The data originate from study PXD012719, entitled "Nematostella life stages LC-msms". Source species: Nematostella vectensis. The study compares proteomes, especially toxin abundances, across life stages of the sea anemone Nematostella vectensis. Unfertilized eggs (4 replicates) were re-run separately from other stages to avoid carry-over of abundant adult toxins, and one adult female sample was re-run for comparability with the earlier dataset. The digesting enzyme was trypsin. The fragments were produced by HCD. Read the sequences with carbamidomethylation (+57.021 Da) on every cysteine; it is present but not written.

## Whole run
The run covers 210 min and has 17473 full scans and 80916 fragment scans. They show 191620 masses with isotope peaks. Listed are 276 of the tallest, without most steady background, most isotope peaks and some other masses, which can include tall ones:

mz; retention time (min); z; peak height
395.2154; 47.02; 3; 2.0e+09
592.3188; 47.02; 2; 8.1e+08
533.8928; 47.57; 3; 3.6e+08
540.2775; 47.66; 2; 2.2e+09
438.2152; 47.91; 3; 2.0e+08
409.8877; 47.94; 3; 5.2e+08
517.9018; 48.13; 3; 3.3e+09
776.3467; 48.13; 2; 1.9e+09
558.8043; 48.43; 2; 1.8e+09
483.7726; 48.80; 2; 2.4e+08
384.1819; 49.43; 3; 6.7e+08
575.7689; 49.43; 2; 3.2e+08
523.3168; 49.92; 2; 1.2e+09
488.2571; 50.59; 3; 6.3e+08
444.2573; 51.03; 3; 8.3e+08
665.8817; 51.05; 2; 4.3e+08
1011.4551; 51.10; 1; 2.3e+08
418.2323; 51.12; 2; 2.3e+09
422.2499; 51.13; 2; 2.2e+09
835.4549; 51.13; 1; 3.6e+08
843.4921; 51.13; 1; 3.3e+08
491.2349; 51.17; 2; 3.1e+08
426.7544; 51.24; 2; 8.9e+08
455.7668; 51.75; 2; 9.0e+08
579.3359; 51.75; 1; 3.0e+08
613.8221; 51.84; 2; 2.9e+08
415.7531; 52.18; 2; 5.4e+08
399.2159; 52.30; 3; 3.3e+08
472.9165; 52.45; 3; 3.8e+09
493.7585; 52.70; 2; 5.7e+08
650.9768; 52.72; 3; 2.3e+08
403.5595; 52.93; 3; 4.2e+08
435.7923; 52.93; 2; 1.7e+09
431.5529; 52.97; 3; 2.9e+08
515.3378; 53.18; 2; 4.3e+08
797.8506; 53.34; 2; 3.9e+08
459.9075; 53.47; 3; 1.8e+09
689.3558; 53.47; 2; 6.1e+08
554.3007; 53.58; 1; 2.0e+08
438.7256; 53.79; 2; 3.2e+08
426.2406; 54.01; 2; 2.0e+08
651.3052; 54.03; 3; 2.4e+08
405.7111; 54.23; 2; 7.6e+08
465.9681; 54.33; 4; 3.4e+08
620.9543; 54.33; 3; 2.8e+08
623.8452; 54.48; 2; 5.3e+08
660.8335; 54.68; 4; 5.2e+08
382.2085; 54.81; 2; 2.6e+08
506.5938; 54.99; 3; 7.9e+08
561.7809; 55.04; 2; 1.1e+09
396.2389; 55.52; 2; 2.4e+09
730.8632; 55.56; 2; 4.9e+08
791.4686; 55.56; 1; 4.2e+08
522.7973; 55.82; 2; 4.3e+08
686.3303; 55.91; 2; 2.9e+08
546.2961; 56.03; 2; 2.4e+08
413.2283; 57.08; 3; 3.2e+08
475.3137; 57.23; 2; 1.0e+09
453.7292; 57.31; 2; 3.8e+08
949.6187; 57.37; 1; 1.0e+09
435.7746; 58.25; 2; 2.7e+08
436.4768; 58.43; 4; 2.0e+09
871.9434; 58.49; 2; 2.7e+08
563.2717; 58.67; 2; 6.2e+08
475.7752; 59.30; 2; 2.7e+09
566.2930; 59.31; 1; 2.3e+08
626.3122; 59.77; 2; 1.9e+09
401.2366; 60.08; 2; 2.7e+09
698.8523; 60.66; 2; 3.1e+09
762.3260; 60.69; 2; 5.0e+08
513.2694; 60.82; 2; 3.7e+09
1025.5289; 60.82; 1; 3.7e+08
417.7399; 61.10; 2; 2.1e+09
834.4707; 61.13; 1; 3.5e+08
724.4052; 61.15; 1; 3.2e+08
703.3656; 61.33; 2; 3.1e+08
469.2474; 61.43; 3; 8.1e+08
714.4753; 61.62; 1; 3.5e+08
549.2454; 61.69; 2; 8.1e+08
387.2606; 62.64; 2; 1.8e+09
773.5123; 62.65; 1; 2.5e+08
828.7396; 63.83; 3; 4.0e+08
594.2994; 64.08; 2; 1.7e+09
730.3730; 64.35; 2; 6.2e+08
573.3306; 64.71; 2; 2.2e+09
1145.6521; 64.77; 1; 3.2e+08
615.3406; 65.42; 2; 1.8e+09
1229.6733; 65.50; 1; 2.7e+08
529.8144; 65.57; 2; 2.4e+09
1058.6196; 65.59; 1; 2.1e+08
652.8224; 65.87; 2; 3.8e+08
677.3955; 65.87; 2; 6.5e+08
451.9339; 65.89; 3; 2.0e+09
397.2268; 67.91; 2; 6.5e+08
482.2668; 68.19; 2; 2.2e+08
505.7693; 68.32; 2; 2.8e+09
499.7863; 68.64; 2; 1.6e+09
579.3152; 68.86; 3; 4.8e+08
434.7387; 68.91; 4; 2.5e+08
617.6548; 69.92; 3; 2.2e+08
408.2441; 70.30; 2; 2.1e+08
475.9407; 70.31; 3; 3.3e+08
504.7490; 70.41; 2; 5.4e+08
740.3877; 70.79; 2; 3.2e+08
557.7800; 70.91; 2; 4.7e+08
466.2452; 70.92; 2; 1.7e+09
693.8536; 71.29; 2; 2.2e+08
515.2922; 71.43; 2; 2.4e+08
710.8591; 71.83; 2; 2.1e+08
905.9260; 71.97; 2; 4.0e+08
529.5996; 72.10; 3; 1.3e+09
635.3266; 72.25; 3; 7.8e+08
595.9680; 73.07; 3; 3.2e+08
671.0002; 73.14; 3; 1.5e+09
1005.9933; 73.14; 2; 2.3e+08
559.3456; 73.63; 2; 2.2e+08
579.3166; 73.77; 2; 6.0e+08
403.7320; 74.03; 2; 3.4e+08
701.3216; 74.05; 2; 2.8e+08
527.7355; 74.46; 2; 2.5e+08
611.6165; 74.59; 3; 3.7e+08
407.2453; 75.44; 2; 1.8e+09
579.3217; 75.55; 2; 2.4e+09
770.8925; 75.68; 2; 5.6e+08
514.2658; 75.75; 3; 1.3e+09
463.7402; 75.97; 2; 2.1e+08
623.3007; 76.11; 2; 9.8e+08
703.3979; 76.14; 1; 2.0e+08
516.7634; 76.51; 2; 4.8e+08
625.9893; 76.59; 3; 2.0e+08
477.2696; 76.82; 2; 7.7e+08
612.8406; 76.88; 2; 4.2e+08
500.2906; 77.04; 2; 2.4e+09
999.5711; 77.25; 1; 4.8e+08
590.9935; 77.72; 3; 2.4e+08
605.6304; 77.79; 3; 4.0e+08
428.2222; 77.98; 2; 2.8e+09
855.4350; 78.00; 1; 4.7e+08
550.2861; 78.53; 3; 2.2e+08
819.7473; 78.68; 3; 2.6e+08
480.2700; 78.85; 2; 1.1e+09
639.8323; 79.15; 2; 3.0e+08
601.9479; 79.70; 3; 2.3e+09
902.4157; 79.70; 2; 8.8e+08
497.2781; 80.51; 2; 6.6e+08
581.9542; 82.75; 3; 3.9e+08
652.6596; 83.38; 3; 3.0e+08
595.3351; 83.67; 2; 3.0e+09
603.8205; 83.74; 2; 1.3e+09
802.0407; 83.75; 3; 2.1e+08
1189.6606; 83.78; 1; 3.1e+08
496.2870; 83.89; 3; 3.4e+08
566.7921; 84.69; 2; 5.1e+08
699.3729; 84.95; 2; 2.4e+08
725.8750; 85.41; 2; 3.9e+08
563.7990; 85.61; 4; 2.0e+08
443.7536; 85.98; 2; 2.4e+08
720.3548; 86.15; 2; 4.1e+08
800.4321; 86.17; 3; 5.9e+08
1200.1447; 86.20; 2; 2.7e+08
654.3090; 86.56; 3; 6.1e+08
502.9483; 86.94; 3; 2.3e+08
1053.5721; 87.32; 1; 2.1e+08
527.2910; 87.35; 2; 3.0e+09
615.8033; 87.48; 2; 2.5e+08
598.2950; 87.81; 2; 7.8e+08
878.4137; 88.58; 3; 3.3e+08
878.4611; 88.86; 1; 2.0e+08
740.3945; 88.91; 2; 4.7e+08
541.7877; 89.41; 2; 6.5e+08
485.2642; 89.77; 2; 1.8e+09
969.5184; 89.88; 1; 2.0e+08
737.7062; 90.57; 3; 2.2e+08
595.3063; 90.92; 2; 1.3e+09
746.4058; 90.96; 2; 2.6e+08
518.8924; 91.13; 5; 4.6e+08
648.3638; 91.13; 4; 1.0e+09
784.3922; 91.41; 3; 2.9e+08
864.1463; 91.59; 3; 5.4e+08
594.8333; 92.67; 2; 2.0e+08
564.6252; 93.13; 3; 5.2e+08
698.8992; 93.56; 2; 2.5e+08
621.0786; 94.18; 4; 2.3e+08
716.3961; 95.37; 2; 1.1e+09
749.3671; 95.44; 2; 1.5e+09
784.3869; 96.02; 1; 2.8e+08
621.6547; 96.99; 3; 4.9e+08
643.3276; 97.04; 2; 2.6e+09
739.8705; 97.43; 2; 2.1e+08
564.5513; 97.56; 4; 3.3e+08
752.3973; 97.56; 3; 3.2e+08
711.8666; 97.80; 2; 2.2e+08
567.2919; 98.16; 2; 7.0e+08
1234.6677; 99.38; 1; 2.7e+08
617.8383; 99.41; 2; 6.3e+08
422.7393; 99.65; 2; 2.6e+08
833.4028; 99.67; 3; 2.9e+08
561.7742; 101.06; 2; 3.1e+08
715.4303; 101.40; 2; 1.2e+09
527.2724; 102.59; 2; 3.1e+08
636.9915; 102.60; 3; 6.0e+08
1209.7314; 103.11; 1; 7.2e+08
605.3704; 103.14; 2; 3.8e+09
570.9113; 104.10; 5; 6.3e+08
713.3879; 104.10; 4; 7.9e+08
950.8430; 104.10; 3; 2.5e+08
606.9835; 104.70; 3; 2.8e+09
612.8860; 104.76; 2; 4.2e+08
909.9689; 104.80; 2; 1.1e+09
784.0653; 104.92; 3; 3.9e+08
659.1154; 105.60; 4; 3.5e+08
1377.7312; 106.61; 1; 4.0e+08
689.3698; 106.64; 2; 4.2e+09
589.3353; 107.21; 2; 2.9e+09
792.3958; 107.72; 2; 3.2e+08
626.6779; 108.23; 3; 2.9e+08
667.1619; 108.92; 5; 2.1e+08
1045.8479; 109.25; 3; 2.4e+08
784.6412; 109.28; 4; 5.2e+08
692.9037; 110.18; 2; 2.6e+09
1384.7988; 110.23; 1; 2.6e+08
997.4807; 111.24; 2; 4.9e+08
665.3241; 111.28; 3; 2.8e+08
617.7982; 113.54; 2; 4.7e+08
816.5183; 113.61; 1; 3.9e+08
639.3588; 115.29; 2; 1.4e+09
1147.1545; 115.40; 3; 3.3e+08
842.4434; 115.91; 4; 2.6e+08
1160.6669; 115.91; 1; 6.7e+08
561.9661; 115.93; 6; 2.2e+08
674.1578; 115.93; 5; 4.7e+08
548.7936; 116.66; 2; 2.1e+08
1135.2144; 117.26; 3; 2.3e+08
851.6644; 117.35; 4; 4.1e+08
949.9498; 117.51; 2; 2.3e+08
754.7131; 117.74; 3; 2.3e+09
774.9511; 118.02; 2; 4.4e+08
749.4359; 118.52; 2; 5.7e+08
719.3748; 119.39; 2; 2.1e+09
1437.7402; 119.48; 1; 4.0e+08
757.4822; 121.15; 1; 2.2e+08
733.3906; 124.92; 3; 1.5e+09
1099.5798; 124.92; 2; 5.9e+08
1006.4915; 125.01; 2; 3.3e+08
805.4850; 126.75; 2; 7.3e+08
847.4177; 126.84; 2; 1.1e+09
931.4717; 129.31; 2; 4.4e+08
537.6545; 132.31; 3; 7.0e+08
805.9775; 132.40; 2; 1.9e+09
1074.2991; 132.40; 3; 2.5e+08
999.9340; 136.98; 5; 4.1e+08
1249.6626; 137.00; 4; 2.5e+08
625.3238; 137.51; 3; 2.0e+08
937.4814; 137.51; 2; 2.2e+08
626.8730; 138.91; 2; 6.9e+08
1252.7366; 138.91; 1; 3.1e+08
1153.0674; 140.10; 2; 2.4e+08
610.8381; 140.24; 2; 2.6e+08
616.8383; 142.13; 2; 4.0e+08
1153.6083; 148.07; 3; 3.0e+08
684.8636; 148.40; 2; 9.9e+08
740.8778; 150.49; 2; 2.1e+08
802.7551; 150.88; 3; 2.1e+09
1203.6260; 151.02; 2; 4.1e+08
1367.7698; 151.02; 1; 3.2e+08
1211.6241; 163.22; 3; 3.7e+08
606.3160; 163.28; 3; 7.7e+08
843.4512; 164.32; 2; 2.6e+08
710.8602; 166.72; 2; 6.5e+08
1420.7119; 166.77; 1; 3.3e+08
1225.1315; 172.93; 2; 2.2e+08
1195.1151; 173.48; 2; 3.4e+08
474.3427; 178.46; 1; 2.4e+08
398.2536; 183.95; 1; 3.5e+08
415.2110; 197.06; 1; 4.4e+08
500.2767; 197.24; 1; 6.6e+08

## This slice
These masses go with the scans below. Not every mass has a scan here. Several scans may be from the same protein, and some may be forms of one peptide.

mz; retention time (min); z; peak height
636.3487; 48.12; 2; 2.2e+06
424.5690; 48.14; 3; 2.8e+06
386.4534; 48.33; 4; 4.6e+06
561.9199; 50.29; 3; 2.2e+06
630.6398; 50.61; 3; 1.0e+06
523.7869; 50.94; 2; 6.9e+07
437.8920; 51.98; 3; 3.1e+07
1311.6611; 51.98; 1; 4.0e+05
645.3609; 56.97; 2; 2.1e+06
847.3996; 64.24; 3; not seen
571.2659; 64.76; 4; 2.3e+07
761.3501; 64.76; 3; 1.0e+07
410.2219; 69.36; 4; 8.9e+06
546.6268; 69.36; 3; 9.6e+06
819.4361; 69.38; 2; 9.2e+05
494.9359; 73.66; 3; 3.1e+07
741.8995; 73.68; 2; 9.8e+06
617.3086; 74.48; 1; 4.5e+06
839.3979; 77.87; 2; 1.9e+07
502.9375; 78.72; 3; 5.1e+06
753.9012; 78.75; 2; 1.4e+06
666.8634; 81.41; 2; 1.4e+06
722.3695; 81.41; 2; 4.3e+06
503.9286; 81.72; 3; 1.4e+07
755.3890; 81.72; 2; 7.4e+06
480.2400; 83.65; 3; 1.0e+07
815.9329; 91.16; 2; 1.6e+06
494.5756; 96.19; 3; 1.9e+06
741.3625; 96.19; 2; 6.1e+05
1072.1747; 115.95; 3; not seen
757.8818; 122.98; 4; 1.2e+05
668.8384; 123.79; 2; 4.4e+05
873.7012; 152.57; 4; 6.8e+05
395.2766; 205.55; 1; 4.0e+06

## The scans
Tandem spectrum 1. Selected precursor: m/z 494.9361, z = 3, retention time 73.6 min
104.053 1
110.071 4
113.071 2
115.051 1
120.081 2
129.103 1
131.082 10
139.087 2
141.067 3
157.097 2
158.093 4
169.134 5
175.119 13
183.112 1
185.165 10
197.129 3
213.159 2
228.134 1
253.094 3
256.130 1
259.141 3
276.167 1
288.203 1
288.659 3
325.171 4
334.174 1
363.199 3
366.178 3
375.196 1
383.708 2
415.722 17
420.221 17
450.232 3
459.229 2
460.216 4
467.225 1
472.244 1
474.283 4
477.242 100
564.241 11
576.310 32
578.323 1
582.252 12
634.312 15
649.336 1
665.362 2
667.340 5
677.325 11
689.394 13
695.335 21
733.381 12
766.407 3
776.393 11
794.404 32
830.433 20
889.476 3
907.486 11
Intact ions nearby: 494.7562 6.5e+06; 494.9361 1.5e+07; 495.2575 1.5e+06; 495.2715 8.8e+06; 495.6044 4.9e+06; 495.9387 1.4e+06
Fragment ions:
  175.12 y1 +R
  276.17 y2 +T
  363.20 y3 +S
  420.22 y4 +G
  477.24 y5 +G
  576.31 y6 +V
  288.66 y6++
  689.39 y7 +L
  467.23 b4
  582.25 b5 +D
  695.34 b6 +I
  794.40 b7 +V
  907.49 b8 +L
  158.09 y1-NH3
  259.14 y2-NH3
  459.23 y5-H2O
  460.22 y5-NH3
  564.24 b5-H2O
  677.33 b6-H2O
  776.39 b7-H2O
  889.48 b8-H2O
  667.34 a6
  766.41 a7
  115.05 int. GG
  129.10 int. VG-CO
  157.10 int. VG
  185.17 int. IV-CO
  213.16 int. IV
  253.09 int. HD
  366.18 int. IHD
  110.07 imm(H)
Candidate: ESIHDIVLVGGSTR, 0.99
Protein: Uncharacterized protein (NEMVEDRAFT_v1g189485, A7SG65)

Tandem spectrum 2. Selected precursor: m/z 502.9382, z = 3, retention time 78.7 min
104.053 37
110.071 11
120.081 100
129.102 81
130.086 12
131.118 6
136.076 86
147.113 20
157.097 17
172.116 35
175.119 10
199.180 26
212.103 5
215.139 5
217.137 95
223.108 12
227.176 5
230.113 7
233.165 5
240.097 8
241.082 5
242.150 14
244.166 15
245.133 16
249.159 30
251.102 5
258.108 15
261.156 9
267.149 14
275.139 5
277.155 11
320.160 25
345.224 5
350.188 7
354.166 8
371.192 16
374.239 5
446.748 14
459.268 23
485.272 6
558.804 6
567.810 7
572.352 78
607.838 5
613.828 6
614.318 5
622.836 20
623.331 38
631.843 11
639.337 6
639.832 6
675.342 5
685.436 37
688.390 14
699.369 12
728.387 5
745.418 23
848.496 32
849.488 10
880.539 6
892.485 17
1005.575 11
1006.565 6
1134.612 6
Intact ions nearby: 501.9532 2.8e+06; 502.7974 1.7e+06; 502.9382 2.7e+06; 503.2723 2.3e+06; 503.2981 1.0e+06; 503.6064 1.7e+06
Fragment ions:
  147.11 y1 +K
  261.16 y2 +N
  374.24 y3 +L
  688.39 y6 +GKE
  745.42 y7 +G
  892.49 y8 +F
  446.75 y8++
  1005.58 y9 +L
  1134.61 y10 +E
  567.81 y10++
  631.84 y11++ +Q
  245.13 b2 +ML
  129.10 y1-H2O
  130.09 y1-NH3
  485.27 y4-H2O
  728.39 y7-NH3
  558.80 y10-H2O++
  622.84 y11-H2O++
  623.33 y11-NH3++
  217.14 a2
  371.19 int. LQE
  104.05 imm(M)
  120.08 imm(F)
Candidate: MLQELFGGKELNK, 0.99
Protein: Uncharacterized protein (NEMVEDRAFT_v1g189485, A7SG65)
Apparently also in the isolation window: GVYILNVAR [z=2] - b2 157.10, y1 175.12, b3 320.16, y3 345.22, y4 459.27, y5 572.35, y6 685.44, y7 848.50

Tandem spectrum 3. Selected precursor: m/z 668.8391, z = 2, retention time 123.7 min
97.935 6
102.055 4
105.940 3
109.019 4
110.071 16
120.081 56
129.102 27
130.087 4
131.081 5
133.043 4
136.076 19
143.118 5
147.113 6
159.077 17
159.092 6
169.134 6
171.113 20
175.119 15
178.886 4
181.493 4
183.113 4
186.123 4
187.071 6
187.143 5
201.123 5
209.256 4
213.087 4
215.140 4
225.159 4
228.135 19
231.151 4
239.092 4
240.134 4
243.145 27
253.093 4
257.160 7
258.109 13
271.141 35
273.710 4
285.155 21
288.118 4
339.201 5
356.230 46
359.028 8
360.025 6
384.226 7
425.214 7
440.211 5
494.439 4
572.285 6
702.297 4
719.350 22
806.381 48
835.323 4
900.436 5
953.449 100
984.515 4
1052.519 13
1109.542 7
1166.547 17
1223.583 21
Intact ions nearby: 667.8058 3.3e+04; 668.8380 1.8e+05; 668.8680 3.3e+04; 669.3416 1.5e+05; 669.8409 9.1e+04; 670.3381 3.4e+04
Fragment ions:
  175.12 y1 +R
  425.21 y3 +SY
  572.29 y4 +F
  719.35 y5 +F
  806.38 y6 +S
  953.45 y7 +F
  1052.52 y8 +V
  1109.54 y9 +G
  1223.58 y11 +GG
  171.11 b2 +LG
  228.14 b3 +G
  285.16 b4 +G
  384.23 b5 +V
  143.12 a2
  257.16 a4
  356.23 a5
  271.14 int. GGGV
  120.08 imm(F)
  136.08 imm(Y)
Candidate: LGGGVFSFFSYR, 0.99
Protein: Presequence protease, mitochondrial (NEMVEDRAFT_v1g88690, A7RPA0)

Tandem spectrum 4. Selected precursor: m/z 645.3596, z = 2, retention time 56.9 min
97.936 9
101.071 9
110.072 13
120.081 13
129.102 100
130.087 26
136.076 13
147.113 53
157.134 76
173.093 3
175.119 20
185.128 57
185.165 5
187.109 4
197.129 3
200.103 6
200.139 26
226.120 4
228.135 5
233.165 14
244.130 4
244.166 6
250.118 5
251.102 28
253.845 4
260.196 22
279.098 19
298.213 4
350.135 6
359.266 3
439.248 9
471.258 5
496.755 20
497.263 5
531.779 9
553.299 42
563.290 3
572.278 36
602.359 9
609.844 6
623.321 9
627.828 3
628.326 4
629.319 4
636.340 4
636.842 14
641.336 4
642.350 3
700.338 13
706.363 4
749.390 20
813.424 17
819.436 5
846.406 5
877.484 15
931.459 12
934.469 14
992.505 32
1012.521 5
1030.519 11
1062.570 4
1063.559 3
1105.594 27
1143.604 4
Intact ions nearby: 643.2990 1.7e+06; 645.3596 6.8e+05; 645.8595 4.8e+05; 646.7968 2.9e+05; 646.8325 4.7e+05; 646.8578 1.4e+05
Fragment ions:
  147.11 y1 +K
  260.20 y2 +L
  359.27 y3 +V
  749.39 y6 +CTE
  877.48 y7 +K
  439.25 y7++
  992.51 y8 +D
  496.76 y8++
  1105.59 y9 +L
  553.30 y9++
  609.84 y10++ +I
  185.13 b2 +AI
  298.21 b3 +L
  931.46 b8
  1030.52 b9 +V
  1143.60 b10 +L
  129.10 y1-H2O
  130.09 y1-NH3
  1012.52 b9-H2O
  157.13 a2
  636.84 parent-NH3++
  244.13 int. DK
Candidate: AILDKCTEVLK, 0.99
Protein: Uncharacterized protein (NEMVEDRAFT_v1g189485, A7SG65)

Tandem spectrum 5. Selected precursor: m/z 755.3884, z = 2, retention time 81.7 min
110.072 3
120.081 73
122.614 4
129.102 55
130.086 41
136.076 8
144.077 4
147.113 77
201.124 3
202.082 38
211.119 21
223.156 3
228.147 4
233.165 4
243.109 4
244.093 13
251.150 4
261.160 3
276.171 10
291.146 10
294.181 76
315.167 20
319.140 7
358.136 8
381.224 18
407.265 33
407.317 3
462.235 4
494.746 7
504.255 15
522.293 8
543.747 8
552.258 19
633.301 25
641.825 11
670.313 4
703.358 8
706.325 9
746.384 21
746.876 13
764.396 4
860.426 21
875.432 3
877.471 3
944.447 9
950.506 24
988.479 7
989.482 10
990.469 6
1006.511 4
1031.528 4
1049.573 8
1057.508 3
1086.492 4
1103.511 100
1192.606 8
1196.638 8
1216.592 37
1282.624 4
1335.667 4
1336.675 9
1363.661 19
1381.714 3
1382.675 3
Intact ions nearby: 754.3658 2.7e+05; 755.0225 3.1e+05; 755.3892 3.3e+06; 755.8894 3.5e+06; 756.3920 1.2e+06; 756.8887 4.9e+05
Fragment ions:
  147.11 y1 +K
  294.18 y2 +F
  407.27 y3 +L
  522.29 y4 +D
  764.40 y6 +NQ
  877.47 y7 +L
  1006.51 y8 +E
  1282.62 y10 +FE
  641.83 y10++
  228.15 b2 +AR
  504.26 b4 +FE
  633.30 b5 +E
  746.38 b6 +L
  860.43 b7 +N
  988.48 b8 +Q
  494.75 b8++
  1103.51 b9 +D
  552.26 b9++
  1216.59 b10 +L
  1363.66 b11 +F
  129.10 y1-H2O
  130.09 y1-NH3
  276.17 y2-H2O
  989.48 y8-NH3
  211.12 b2-NH3
  1086.49 b9-NH3
  543.75 b9-NH3++
  1335.67 a11
  746.88 parent-NH3++
  233.17 int. LF-CO
  243.11 int. NQ
  244.09 int. QD
  261.16 int. LF
  358.14 int. NQD
  120.08 imm(F)
Candidate: ARFEELNQDLFK, 0.99
Protein: Uncharacterized protein (NEMVEDRAFT_v1g189485, A7SG65)

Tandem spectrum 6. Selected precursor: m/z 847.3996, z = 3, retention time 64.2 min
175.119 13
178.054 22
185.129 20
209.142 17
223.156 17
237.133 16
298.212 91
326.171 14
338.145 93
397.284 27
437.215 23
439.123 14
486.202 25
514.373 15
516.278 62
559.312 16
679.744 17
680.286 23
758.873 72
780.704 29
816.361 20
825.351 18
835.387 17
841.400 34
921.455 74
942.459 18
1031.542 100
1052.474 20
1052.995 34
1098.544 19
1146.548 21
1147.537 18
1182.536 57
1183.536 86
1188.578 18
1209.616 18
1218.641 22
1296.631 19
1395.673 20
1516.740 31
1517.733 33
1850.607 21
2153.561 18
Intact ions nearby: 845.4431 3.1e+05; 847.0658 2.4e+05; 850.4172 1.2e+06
Fragment ions:
  175.12 y1 +R
  1031.54 y9
  516.28 y9++
  1516.74 y14
  758.87 y14++
  921.46 y17++ +PID
  338.15 b3 +EAH
  437.22 b4 +V
  680.29 b6-H2O
  841.40 parent-NH3+++
  326.17 int. PID
  486.20 int. CPID
  1517.73 y14 isotope
Candidate: EAHVTCPIDPMAADPDKQTTVSR selected as M+1, 0.90
Protein: Presequence protease, mitochondrial (NEMVEDRAFT_v1g88690, A7RPA0)

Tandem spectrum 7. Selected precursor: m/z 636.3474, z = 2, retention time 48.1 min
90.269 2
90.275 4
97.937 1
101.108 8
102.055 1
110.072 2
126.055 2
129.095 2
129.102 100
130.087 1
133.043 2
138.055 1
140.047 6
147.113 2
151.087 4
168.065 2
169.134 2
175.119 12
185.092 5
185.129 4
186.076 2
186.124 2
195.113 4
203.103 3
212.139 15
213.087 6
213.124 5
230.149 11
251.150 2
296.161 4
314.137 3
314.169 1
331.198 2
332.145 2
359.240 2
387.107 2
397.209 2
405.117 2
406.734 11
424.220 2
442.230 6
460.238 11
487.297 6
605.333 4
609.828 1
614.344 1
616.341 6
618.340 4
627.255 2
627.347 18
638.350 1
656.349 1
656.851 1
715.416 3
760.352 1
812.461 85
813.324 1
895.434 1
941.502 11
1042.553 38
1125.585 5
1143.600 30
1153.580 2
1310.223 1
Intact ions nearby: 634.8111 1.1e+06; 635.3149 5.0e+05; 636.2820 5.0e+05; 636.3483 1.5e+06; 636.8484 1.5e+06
Fragment ions:
  175.12 y1 +R
  359.24 y3 +AI
  487.30 y4 +Q
  616.34 y5 +E
  812.46 y7 +PV
  406.73 y7++
  941.50 y8 +E
  1042.55 y9 +T
  1143.60 y10 +T
  230.15 b2 +KT
  331.20 b3 +T
  460.24 b4 +E
  1125.59 y10-H2O
  212.14 b2-H2O
  213.12 b2-NH3
  314.17 b3-NH3
  442.23 b4-H2O
  638.35 b6-H2O
  101.11 a1
  627.35 parent-H2O++
  185.09 int. TT-H2O
  185.13 int. AI
  203.10 int. TT
  314.14 int. TTE-H2O
  332.15 int. TTE
  102.06 imm(E)
Candidate: KTTEPVEQAIR, 0.90
Protein: Uncharacterized protein (NEMVEDRAFT_v1g189485, A7SG65)

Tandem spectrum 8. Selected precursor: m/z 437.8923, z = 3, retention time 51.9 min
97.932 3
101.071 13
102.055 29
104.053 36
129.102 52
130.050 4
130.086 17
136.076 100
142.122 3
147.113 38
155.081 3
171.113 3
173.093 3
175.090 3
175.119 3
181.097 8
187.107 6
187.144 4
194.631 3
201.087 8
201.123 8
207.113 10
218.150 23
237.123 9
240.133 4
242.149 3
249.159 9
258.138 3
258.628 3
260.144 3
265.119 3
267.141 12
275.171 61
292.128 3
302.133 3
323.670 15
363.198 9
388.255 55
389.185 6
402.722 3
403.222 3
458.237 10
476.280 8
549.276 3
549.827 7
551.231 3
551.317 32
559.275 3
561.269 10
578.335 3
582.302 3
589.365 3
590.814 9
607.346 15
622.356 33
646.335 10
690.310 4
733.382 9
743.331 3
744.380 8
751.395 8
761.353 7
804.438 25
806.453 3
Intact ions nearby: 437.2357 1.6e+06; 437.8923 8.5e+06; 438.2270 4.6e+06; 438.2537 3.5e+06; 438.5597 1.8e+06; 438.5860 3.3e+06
Fragment ions:
  147.11 y1 +K
  218.15 y2 +A
  275.17 y3 +G
  388.26 y4 +L
  194.63 y4++
  551.32 y5 +Y
  622.36 y6 +A
  751.40 y7 +E
  590.81 y11++
  260.14 b2 +MK
  389.19 b3 +E
  561.27 b5 +TA
  690.31 b6 +E
  761.35 b7 +A
  129.10 y1-H2O
  130.09 y1-NH3
  201.12 y2-NH3
  733.38 y7-H2O
  582.30 y11-NH3++
  155.08 int. TA-H2O
  171.11 int. LG
  173.09 int. TA
  201.09 int. AE
  242.15 int. LGA
  302.13 int. ETA
  102.06 imm(E)
  104.05 imm(M)
  136.08 imm(Y)
Candidate: MKETAEAYLGAK, 0.99
Protein: Uncharacterized protein (NEMVEDRAFT_v1g189485, A7SG65)

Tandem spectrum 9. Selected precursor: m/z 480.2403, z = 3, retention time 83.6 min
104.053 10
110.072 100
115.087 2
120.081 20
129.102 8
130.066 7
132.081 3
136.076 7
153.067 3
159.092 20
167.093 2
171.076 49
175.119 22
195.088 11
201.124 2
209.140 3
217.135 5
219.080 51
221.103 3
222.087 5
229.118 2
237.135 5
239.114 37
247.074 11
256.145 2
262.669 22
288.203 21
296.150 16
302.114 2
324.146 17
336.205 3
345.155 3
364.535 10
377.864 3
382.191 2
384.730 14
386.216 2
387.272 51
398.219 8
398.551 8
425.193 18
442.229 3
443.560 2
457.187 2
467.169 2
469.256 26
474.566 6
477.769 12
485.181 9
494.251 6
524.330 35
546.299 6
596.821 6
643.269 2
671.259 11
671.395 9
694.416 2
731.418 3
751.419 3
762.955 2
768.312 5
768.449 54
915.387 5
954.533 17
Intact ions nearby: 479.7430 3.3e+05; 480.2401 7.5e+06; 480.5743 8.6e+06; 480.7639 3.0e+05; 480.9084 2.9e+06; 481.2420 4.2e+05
Fragment ions:
  175.12 y1 +R
  288.20 y2 +I
  387.27 y3 +V
  524.33 y4 +H
  262.67 y4++
  671.40 y5 +F
  336.21 y5++
  768.45 y6 +P
  384.73 y6++
  954.53 y7 +W
  477.77 y7++
  546.30 y8++ +H
  364.54 y8+++
  596.82 y9++ +T
  398.22 y9+++
  247.07 b2 +DM
  485.18 b4 +TH
  671.26 b5 +W
  768.31 b6 +P
  915.39 b7 +F
  751.42 y6-NH3
  469.26 y7-NH3++
  467.17 b4-H2O
  219.08 a2
  457.19 a4
  643.27 a5
  474.57 parent-NH3+++
  209.14 int. HV-CO
  221.10 int. TH-H2O
  237.14 int. HV
  239.11 int. TH
  296.15 int. HW-CO
  324.15 int. HW
  425.19 int. THW
  104.05 imm(M)
  110.07 imm(H)
  120.08 imm(F)
  159.09 imm(W)
  398.55 y9+++ isotope
Candidate: DMTHWPFHVIR, 0.99
Protein: Uncharacterized protein (NEMVEDRAFT_v1g189485, A7SG65)

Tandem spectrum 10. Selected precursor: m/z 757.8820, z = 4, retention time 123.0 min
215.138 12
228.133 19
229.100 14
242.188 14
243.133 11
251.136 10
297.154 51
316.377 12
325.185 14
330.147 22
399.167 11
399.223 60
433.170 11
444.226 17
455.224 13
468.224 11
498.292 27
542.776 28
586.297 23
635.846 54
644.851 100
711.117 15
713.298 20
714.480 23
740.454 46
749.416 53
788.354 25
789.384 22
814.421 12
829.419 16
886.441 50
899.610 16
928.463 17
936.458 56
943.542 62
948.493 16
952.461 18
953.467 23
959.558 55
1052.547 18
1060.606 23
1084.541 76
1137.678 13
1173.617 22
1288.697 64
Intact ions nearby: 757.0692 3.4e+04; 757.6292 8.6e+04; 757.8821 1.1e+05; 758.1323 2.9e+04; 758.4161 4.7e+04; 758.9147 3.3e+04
Fragment ions:
  243.13 y3++ +YFR
  586.30 y4 +T
  886.44 y7 +NSV
  1084.54 y9 +PT
  542.78 y9++
  936.46 y16++
  829.42 b7
  928.46 b8 +V
  468.22 y3-NH3
  228.13 int. VAG
  297.15 int. PAQ
  325.19 int. AGVP
  444.23 int. CIVA
Candidate: VVLDECIVAGVPAQFSEQPTNSVTYFR selected as M+2, 0.90
Protein: Presequence protease, mitochondrial (NEMVEDRAFT_v1g88690, A7RPA0)

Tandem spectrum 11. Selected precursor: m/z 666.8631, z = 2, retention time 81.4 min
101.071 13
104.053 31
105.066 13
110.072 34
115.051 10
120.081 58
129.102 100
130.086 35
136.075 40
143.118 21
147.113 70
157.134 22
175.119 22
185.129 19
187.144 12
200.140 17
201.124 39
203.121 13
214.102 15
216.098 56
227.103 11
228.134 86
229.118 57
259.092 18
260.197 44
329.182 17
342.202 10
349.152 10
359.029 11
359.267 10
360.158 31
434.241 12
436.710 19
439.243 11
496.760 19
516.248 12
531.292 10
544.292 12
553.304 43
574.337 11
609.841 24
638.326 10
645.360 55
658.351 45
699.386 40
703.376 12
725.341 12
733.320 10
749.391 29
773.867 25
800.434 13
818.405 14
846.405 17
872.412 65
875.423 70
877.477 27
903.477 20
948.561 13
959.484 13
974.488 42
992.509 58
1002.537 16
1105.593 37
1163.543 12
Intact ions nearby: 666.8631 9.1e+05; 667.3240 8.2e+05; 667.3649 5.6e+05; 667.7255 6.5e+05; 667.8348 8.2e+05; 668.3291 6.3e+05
Relative to scan 4, this peptide measures about 43.01 Da heavier. Recurring here: that scan's y6, y7, y7++, y8, y8++, y9, y9++ and y10++. Moved by the same mass: scan 4's b2 to 228.13.
Fragment ions:
  147.11 y1 +K
  260.20 y2 +L
  359.27 y3 +V
  749.39 y6 +CTE
  877.48 y7 +K
  439.24 y7++
  992.51 y8 +D
  496.76 y8++
  1105.59 y9 +L
  553.30 y9++
  609.84 y10++ +I
  115.05 b1 +(+43.01)-A
  228.13 b2 +I
  129.10 y1-H2O
  130.09 y1-NH3
  974.49 y8-H2O
  544.29 y9-H2O++
  200.14 a2
  658.35 parent-NH3++
  342.20 int. ILD
Candidate: (+43.01)-AILDKCTEVLK, 0.85; anything else, 0.15
Protein: Uncharacterized protein (NEMVEDRAFT_v1g189485, A7SG65)

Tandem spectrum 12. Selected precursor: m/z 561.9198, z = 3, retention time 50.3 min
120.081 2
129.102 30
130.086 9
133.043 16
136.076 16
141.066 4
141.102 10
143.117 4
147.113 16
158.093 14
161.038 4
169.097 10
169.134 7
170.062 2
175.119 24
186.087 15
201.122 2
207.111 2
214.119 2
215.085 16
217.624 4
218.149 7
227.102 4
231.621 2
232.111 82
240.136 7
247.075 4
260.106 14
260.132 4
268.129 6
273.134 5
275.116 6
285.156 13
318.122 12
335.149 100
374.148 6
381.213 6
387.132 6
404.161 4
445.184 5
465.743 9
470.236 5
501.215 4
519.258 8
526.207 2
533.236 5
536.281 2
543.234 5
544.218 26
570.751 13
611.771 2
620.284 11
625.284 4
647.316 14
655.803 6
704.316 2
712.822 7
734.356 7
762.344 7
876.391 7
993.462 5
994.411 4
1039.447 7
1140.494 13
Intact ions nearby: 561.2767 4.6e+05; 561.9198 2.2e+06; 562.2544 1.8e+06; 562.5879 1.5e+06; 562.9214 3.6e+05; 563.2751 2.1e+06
Fragment ions:
  147.11 y1 +K
  218.15 y2 +A
  381.21 y3 +Y
  625.28 y5 +ED
  762.34 y6 +H
  876.39 y7 +N
  1039.45 y8 +Y
  1140.49 y9 +T
  570.75 y9++
  620.28 y10++ +V
  655.80 y11++ +A
  712.82 y12++ +N
  260.11 b2 +CV
  374.15 b3 +N
  445.18 b4 +A
  129.10 y1-H2O
  130.09 y1-NH3
  201.12 y2-NH3
  611.77 y10-NH3++
  704.32 y12-NH3++
  133.04 a1
  232.11 a2
  285.16 int. VNA
  544.22 int. YNHE
  136.08 imm(Y)
Candidate: CVNAVTYNHEDYAK, 0.99
Protein: Presequence protease, mitochondrial (NEMVEDRAFT_v1g88690, A7RPA0)

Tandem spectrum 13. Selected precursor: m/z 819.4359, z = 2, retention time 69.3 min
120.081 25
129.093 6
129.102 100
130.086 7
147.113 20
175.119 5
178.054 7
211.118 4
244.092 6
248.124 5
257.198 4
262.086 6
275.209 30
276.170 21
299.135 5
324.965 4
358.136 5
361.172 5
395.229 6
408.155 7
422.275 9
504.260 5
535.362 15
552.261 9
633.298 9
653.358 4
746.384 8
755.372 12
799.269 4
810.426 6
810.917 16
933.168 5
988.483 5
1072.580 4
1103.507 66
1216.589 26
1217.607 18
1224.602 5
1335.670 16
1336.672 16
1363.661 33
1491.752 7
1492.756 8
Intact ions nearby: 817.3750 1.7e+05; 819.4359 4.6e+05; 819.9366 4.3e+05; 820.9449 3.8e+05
Compared with scan 5, this peptide measures about 128.09 Da heavier. Shared peaks include scan 5's b5, b6, b8, b9, b9++, b10, b11 and y1. Moved by the same mass: that scan's y2 to 422.28 (y3 here), y3 to 535.36 (y4 here).
Fragment ions:
  147.11 y1 +K
  275.21 y2 +K
  422.28 y3 +F
  535.36 y4 +L
  504.26 b4
  633.30 b5 +E
  746.38 b6 +L
  988.48 b8 +NQ
  1103.51 b9 +D
  552.26 b9++
  1216.59 b10 +L
  1363.66 b11 +F
  1491.75 b12 +K
  129.10 y1-H2O
  130.09 y1-NH3
  257.20 y2-H2O
  211.12 b2-NH3
  1335.67 a11
  810.43 parent-H2O++
  810.92 parent-NH3++
  244.09 int. QD
  276.17 int. FK
  358.14 int. NQD
  120.08 imm(F)
  1336.67 a11 isotope
  1492.76 b12 isotope
Candidate: ARFEELNQDLFKK, 0.99
Protein: Uncharacterized protein (NEMVEDRAFT_v1g189485, A7SG65)

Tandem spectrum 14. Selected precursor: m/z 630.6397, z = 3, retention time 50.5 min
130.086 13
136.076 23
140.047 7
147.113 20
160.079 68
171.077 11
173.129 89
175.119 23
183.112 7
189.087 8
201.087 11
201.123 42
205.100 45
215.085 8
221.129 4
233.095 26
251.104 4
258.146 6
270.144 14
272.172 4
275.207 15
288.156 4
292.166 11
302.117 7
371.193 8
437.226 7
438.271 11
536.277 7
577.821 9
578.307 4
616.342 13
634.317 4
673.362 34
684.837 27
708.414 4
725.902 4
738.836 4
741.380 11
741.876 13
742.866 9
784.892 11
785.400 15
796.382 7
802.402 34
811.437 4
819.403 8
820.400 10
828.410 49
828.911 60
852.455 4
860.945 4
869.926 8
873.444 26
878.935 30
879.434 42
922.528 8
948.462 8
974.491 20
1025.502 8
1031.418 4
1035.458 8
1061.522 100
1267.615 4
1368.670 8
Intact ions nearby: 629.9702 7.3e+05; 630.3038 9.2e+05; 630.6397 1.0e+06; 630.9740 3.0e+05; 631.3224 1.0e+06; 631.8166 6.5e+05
Fragment ions:
  147.11 y1 +K
  275.21 y2 +K
  438.27 y3 +Y
  922.53 y7
  1267.62 y10 +DDD
  634.32 y10++
  1368.67 y11 +T
  684.84 y11++
  741.38 y12++ +L
  784.89 y13++ +S
  828.41 y14++ +S
  878.94 y15++ +T
  233.10 b2 +MT
  130.09 y1-NH3
  819.40 y14-H2O++
  869.93 y15-H2O++
  215.09 b2-H2O
  302.12 b3-H2O
  205.10 a2
  270.14 int. SSL-H2O
  288.16 int. SSL
  136.08 imm(Y)
  741.88 y12++ isotope
  785.40 y13++ isotope
  828.91 y14++ isotope
  879.43 y15++ isotope
Candidate: MTSSLTDDDKENIYKK selected as M+2, 0.99
Protein: Presequence protease, mitochondrial (NEMVEDRAFT_v1g88690, A7RPA0)

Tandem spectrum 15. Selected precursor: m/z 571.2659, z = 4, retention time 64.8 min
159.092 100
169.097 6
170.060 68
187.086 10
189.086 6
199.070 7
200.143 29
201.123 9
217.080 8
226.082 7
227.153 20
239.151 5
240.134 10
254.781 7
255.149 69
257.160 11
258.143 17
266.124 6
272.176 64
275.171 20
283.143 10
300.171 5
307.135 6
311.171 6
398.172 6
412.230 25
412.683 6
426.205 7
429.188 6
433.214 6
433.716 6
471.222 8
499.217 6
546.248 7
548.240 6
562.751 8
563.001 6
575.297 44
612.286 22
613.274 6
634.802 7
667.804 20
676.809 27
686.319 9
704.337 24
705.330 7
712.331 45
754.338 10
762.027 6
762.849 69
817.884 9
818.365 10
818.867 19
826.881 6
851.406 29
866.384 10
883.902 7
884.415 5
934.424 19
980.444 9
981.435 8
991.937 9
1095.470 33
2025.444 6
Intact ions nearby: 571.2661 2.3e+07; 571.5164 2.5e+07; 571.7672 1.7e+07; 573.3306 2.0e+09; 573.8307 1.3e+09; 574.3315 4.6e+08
Fragment ions:
  275.17 y2 +QK
  412.23 y3 +H
  575.30 y4 +Y
  704.34 y5 +E
  851.41 y6 +F
  426.21 y6++
  980.44 y7 +E
  1095.47 y8 +D
  548.24 y8++
  612.29 y9++ +K
  676.81 y10++ +E
  712.33 y11++ +A
  762.85 y12++ +T
  826.88 y13++ +Q
  883.90 y14++ +N
  934.42 y15++ +T
  991.94 y16++ +D
  300.17 b2 +WL
  257.16 y2-H2O
  258.14 y2-NH3
  686.32 y5-H2O
  667.80 y10-H2O++
  754.34 y12-NH3++
  817.88 y13-H2O++
  818.37 y13-NH3++
  272.18 a2
  189.09 int. DT-CO
  199.07 int. DT-H2O
  217.08 int. DT
  266.12 int. HQ
  429.19 int. YHQ
  159.09 imm(W)
  818.87 y13-NH3++ isotope
Candidate: WLDTNQTAEKDEFEYHQK, 0.99
Protein: Uncharacterized protein (NEMVEDRAFT_v1g189485, A7SG65)

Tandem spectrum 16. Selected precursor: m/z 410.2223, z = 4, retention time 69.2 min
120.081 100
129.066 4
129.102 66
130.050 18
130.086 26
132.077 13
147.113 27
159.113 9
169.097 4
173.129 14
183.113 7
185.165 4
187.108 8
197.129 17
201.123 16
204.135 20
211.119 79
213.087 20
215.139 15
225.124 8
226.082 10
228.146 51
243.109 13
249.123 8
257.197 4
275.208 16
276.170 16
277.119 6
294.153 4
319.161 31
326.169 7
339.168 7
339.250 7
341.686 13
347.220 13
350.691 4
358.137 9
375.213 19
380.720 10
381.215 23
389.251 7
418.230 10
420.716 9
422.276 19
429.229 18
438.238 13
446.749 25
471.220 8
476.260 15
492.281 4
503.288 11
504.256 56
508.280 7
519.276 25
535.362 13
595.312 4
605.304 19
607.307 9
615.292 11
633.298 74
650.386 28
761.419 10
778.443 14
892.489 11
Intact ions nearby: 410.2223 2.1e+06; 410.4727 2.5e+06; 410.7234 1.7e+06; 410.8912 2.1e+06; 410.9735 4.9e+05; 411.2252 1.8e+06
Same neutral mass as scan 13, at another charge and at about the same time. Shared peaks include that scan's b4, b5, y1, y2, y3 and y4.
Fragment ions:
  147.11 y1 +K
  275.21 y2 +K
  422.28 y3 +F
  535.36 y4 +L
  650.39 y5 +D
  778.44 y6 +Q
  892.49 y7 +N
  446.75 y7++
  503.29 y8++ +L
  228.15 b2 +AR
  375.21 b3 +F
  504.26 b4 +E
  633.30 b5 +E
  129.10 y1-H2O
  130.09 y1-NH3
  257.20 y2-H2O
  761.42 y6-NH3
  380.72 y6-H2O++
  381.22 y6-NH3++
  438.24 y7-NH3++
  211.12 b2-NH3
  615.29 b5-H2O
  347.22 a3
  476.26 a4
  605.30 a5
  243.11 int. NQ
  249.12 int. FE-CO
  276.17 int. FK
  277.12 int. FE
  358.14 int. NQD
  389.25 int. LFK
  471.22 int. LNQD
  120.08 imm(F)
Candidate: ARFEELNQDLFKK, 0.99
Protein: Uncharacterized protein (NEMVEDRAFT_v1g189485, A7SG65)

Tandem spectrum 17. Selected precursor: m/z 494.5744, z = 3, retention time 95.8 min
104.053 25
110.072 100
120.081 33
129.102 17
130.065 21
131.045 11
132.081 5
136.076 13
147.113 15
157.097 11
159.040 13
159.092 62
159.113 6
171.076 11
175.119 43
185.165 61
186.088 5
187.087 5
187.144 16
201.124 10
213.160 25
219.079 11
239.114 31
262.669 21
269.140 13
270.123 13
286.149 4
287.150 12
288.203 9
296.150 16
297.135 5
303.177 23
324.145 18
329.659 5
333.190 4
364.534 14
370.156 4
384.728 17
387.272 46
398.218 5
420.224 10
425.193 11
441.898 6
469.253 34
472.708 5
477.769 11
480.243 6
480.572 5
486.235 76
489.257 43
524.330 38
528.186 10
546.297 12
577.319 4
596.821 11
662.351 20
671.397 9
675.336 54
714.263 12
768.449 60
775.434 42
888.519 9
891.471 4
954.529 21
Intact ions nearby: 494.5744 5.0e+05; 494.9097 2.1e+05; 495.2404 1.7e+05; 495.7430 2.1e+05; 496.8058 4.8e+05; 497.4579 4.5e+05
Relative to scan 9, the neutral mass is about 43.00 Da heavier. Shared peaks include scan 9's y6, y6++, y7, y7++, y8++, y8+++, y9++ and y9+++. Moved by the same mass: that scan's b4 to 528.19, b5 to 714.26.
Fragment ions:
  175.12 y1 +R
  288.20 y2 +I
  387.27 y3 +V
  524.33 y4 +H
  262.67 y4++
  671.40 y5 +F
  768.45 y6 +P
  384.73 y6++
  954.53 y7 +W
  477.77 y7++
  546.30 y8++ +H
  364.53 y8+++
  596.82 y9++ +T
  398.22 y9+++
  441.90 y10+++ +M
  159.04 b1 +(+43.01)-D
  528.19 b4 +MTH
  714.26 b5 +W
  469.25 y7-NH3++
  131.05 a1
  185.17 int. VI-CO
  213.16 int. VI
  239.11 int. TH
  296.15 int. HW-CO
  324.15 int. HW
  370.16 int. MTH
  425.19 int. THW
  104.05 imm(M)
  110.07 imm(H)
  120.08 imm(F)
  159.09 imm(W)
Candidate: (+43.01)-DMTHWPFHVIR, 0.85; anything else, 0.15
Protein: Uncharacterized protein (NEMVEDRAFT_v1g189485, A7SG65)

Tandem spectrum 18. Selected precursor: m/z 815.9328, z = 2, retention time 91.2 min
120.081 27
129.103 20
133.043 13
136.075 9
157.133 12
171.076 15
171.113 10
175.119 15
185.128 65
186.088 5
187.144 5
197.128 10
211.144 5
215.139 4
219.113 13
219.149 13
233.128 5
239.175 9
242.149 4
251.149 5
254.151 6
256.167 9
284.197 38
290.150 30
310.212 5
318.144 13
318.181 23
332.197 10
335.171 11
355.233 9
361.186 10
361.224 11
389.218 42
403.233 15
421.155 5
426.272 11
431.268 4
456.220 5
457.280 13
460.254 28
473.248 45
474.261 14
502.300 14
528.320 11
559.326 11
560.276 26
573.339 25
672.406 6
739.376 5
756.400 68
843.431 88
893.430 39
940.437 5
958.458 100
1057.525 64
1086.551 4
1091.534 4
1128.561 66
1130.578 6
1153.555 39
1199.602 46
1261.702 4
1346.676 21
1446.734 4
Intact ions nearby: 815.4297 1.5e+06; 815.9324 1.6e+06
Fragment ions:
  175.12 y1 +R
  473.25 y4 +PSN
  560.28 y5 +S
  756.40 y7 +PV
  843.43 y8 +S
  958.46 y9 +D
  1057.53 y10 +V
  1128.56 y11 +A
  1199.60 y12 +A
  1346.68 y13 +F
  185.13 b2 +LA
  284.20 b3 +V
  431.27 b4 +F
  502.30 b5 +A
  573.34 b6 +A
  672.41 b7 +V
  456.22 y4-NH3
  739.38 y7-NH3
  157.13 a2
  171.11 int. AV
  197.13 int. PV
  219.11 int. FA
  242.15 int. AAV
  290.15 int. FAA
  318.18 int. AVF
  389.22 int. AVFA
  120.08 imm(F)
Candidate: LAVFAAVDSPVSPSNR selected as M+1, 0.99
Protein: Presequence protease, mitochondrial (NEMVEDRAFT_v1g88690, A7RPA0)

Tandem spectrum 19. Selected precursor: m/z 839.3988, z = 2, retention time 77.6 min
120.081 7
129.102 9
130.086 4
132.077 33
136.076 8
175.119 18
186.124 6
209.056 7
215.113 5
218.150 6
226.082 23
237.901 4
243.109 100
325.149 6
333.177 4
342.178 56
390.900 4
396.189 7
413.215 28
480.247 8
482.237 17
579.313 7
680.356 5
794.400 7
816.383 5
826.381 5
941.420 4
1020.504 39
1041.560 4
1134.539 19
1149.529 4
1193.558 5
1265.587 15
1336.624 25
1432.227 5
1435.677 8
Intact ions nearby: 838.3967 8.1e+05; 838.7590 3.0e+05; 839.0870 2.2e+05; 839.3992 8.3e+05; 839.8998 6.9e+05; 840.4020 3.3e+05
Fragment ions:
  218.15 y2 +AK
  333.18 y3 +D
  480.25 y4 +F
  579.31 y5 +V
  680.36 y6 +T
  794.40 y7 +N
  1020.50 y9 +PE
  1134.54 y10 +N
  1265.59 y11 +M
  1336.62 y12 +A
  1435.68 y13 +V
  243.11 b2 +NQ
  342.18 b3 +V
  413.22 b4 +A
  129.10 y1-H2O
  130.09 y1-NH3
  226.08 b2-NH3
  325.15 b3-NH3
  396.19 b4-NH3
  215.11 a2
  120.08 imm(F)
Candidate: NQVAMNPENTVFDAK, 0.99
Protein: Uncharacterized protein (NEMVEDRAFT_v1g189485, A7SG65)

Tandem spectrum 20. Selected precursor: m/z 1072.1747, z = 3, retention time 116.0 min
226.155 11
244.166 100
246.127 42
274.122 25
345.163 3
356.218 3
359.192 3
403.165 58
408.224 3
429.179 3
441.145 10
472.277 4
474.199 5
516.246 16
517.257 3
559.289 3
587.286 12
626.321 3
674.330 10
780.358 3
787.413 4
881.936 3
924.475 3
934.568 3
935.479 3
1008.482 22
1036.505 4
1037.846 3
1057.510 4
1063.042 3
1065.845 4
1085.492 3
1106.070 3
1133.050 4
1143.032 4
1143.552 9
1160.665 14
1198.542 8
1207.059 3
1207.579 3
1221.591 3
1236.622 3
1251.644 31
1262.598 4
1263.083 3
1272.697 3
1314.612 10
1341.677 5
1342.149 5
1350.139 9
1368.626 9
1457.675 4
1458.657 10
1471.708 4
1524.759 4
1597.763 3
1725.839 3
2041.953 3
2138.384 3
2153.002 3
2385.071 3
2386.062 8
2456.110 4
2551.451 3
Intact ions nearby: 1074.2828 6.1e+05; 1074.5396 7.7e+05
Fragment ions:
  244.17 y2 +PK
  359.19 y3 +D
  472.28 y4 +I
  787.41 y7 +ISD
  924.48 y8 +H
  1251.64 y11 +PVM
  626.32 y11++
  1524.76 y13 +CL
  1143.03 y20++
  1207.06 y21++ +Q
  1350.14 y24++ +ASQ
  274.12 b2 +CL
  403.17 b3 +E
  516.25 b4 +L
  587.29 b5 +A
  674.33 b6 +S
  1314.61 b23++
  226.16 y2-H2O
  2153.00 y19-H2O
  1198.54 y21-NH3++
  1262.60 b22-NH3++
  246.13 a2
  559.29 a5
  356.22 int. LEL
Candidate: CLELASQQNTTEDLSCLPVMHISDIDPK, 0.99
Protein: Presequence protease, mitochondrial (NEMVEDRAFT_v1g88690, A7RPA0)

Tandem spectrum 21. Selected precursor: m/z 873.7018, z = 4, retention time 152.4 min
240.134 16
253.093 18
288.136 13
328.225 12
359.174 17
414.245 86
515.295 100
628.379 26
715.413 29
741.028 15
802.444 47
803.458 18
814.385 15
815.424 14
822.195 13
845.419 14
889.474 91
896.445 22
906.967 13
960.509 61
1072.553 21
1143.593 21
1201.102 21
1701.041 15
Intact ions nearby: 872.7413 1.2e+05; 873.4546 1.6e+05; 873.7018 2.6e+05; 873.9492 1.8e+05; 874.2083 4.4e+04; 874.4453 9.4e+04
Fragment ions:
  414.25 y4
  515.30 y5 +T
  628.38 y6 +L
  715.41 y7 +S
  802.44 y8 +S
  889.47 y9 +S
  960.51 y10 +A
  328.23 b3 +TLI
  1072.55 b10
  1143.59 b11 +A
  1201.10 b24-NH3++
  240.13 int. PAA
  359.17 int. INM
Candidate: TLINMLASDLASSIAQSGHSYAVSLASSSLTPAAR selected as M+1, 0.85; anything else, 0.15
Protein: Presequence protease, mitochondrial (NEMVEDRAFT_v1g88690, A7RPA0)

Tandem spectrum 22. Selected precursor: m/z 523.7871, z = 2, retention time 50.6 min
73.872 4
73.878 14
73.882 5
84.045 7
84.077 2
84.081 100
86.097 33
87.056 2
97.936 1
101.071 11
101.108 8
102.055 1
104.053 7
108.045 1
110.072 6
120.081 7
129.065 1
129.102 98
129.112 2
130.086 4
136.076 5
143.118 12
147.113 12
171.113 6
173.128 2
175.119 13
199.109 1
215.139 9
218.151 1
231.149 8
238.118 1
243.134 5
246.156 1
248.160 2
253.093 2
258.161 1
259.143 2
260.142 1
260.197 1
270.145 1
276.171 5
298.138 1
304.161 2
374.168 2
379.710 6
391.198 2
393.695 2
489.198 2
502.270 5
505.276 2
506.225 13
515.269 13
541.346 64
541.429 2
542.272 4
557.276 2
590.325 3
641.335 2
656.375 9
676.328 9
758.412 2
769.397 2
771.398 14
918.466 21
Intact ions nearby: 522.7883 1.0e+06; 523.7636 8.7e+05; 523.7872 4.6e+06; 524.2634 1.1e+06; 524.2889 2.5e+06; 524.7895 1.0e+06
Fragment ions:
  175.12 y1 +R
  246.16 y2 +A
  541.35 y5 +PVV
  656.38 y6 +D
  771.40 y7 +D
  918.47 y8 +F
  276.17 b2 +KF
  391.20 b3 +D
  506.23 b4 +D
  258.16 b2-H2O
  259.14 b2-NH3
  374.17 b3-NH3
  489.20 b4-NH3
  101.11 a1
  515.27 parent-NH3++
  84.08 imm(K-NH3)
  120.08 imm(F)
  129.11 imm(R)
Candidate: KFDDPVVAR, 0.99
Protein: Uncharacterized protein (NEMVEDRAFT_v1g189485, A7SG65)

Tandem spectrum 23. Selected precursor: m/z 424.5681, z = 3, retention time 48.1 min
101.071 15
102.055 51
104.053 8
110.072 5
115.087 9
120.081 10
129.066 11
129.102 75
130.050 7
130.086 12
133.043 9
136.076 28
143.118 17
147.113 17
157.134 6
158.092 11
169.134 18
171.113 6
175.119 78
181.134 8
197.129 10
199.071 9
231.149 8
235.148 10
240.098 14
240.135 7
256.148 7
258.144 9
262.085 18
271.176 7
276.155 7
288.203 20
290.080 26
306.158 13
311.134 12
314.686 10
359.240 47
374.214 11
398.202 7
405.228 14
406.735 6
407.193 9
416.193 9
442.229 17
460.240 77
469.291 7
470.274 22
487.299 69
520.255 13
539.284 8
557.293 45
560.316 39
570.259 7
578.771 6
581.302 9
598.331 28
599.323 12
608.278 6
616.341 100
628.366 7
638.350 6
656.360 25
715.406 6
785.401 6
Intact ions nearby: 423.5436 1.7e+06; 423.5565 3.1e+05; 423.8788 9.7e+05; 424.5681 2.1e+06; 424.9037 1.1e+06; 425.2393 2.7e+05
Same neutral mass as scan 7, in a different charge state and at about the same time. Recurring here: that scan's b4, y1, y3, y4, y5 and y7++.
Fragment ions:
  175.12 y1 +R
  288.20 y2 +I
  359.24 y3 +A
  487.30 y4 +Q
  616.34 y5 +E
  715.41 y6 +V
  406.74 y7++ +P
  460.24 b4
  557.29 b5 +P
  656.36 b6 +V
  785.40 b7 +E
  158.09 y1-NH3
  271.18 y2-NH3
  469.29 y4-H2O
  470.27 y4-NH3
  598.33 y5-H2O
  442.23 b4-H2O
  539.28 b5-H2O
  638.35 b6-H2O
  628.37 a6
  169.13 int. PV-CO
  197.13 int. PV
  101.07 imm(Q)
  102.06 imm(E)
Candidate: KTTEPVEQAIR, 0.99
Protein: Uncharacterized protein (NEMVEDRAFT_v1g189485, A7SG65)

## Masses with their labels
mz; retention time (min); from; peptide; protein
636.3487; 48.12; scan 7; KTTEPVEQAIR; Uncharacterized protein (A7SG65)
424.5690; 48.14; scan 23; KTTEPVEQAIR; Uncharacterized protein (A7SG65)
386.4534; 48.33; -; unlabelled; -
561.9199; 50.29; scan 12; CVNAVTYNHEDYAK; Presequence protease, mitochondrial (A7RPA0)
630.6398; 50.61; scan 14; MTSSLTDDDKENIYKK selected as M+2; Presequence protease, mitochondrial (A7RPA0)
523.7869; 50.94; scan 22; KFDDPVVAR; Uncharacterized protein (A7SG65)
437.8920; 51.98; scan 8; MKETAEAYLGAK; Uncharacterized protein (A7SG65)
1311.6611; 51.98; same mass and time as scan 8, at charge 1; MKETAEAYLGAK; Uncharacterized protein (A7SG65)
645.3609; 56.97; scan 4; AILDKCTEVLK; Uncharacterized protein (A7SG65)
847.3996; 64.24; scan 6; EAHVTCPIDPMAADPDKQTTVSR selected as M+1; Presequence protease, mitochondrial (A7RPA0)
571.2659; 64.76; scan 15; WLDTNQTAEKDEFEYHQK; Uncharacterized protein (A7SG65)
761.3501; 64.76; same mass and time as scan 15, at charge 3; WLDTNQTAEKDEFEYHQK; Uncharacterized protein (A7SG65)
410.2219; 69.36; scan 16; ARFEELNQDLFKK; Uncharacterized protein (A7SG65)
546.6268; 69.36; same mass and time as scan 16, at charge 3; ARFEELNQDLFKK; Uncharacterized protein (A7SG65)
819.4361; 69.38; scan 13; ARFEELNQDLFKK; Uncharacterized protein (A7SG65)
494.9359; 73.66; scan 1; ESIHDIVLVGGSTR; Uncharacterized protein (A7SG65)
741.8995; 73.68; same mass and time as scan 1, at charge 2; ESIHDIVLVGGSTR; Uncharacterized protein (A7SG65)
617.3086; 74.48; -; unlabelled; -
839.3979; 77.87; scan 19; NQVAMNPENTVFDAK; Uncharacterized protein (A7SG65)
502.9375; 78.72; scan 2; MLQELFGGKELNK; Uncharacterized protein (A7SG65)
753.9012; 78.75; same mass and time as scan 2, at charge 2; MLQELFGGKELNK; Uncharacterized protein (A7SG65)
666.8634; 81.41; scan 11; (+43.01)-AILDKCTEVLK; Uncharacterized protein (A7SG65)
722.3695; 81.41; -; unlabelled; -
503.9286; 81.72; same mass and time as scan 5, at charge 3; ARFEELNQDLFK; Uncharacterized protein (A7SG65)
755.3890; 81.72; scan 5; ARFEELNQDLFK; Uncharacterized protein (A7SG65)
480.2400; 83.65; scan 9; DMTHWPFHVIR; Uncharacterized protein (A7SG65)
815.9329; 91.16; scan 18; LAVFAAVDSPVSPSNR selected as M+1; Presequence protease, mitochondrial (A7RPA0)
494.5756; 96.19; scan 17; (+43.01)-DMTHWPFHVIR; Uncharacterized protein (A7SG65)
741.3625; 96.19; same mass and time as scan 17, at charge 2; (+43.01)-DMTHWPFHVIR; Uncharacterized protein (A7SG65)
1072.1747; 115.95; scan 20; CLELASQQNTTEDLSCLPVMHISDIDPK; Presequence protease, mitochondrial (A7RPA0)
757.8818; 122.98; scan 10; VVLDECIVAGVPAQFSEQPTNSVTYFR selected as M+2; Presequence protease, mitochondrial (A7RPA0)
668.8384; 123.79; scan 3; LGGGVFSFFSYR; Presequence protease, mitochondrial (A7RPA0)
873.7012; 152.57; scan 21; TLINMLASDLASSIAQSGHSYAVSLASSSLTPAAR selected as M+1; Presequence protease, mitochondrial (A7RPA0)
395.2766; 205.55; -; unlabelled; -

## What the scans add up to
- Scans 1, 2, 4, 5, 7, 8, 9, 11, 13, 15, 16, 17, 19, 22 and 23: 11 peptides of Uncharacterized protein (NEMVEDRAFT_v1g189485, A7SG65). These scans cover residues 57-71, 77-96, 127-138, 300-322, 331-344, 351-363 and 571-599 of its 655 residues.
- Scans 3, 6, 10, 12, 14, 18, 20 and 21: 8 peptides of Presequence protease, mitochondrial (NEMVEDRAFT_v1g88690, A7RPA0). These scans cover residues 270-292, 487-530, 534-560, 662-696, 830-843, 873-884 and 917-932 of its 1001 residues.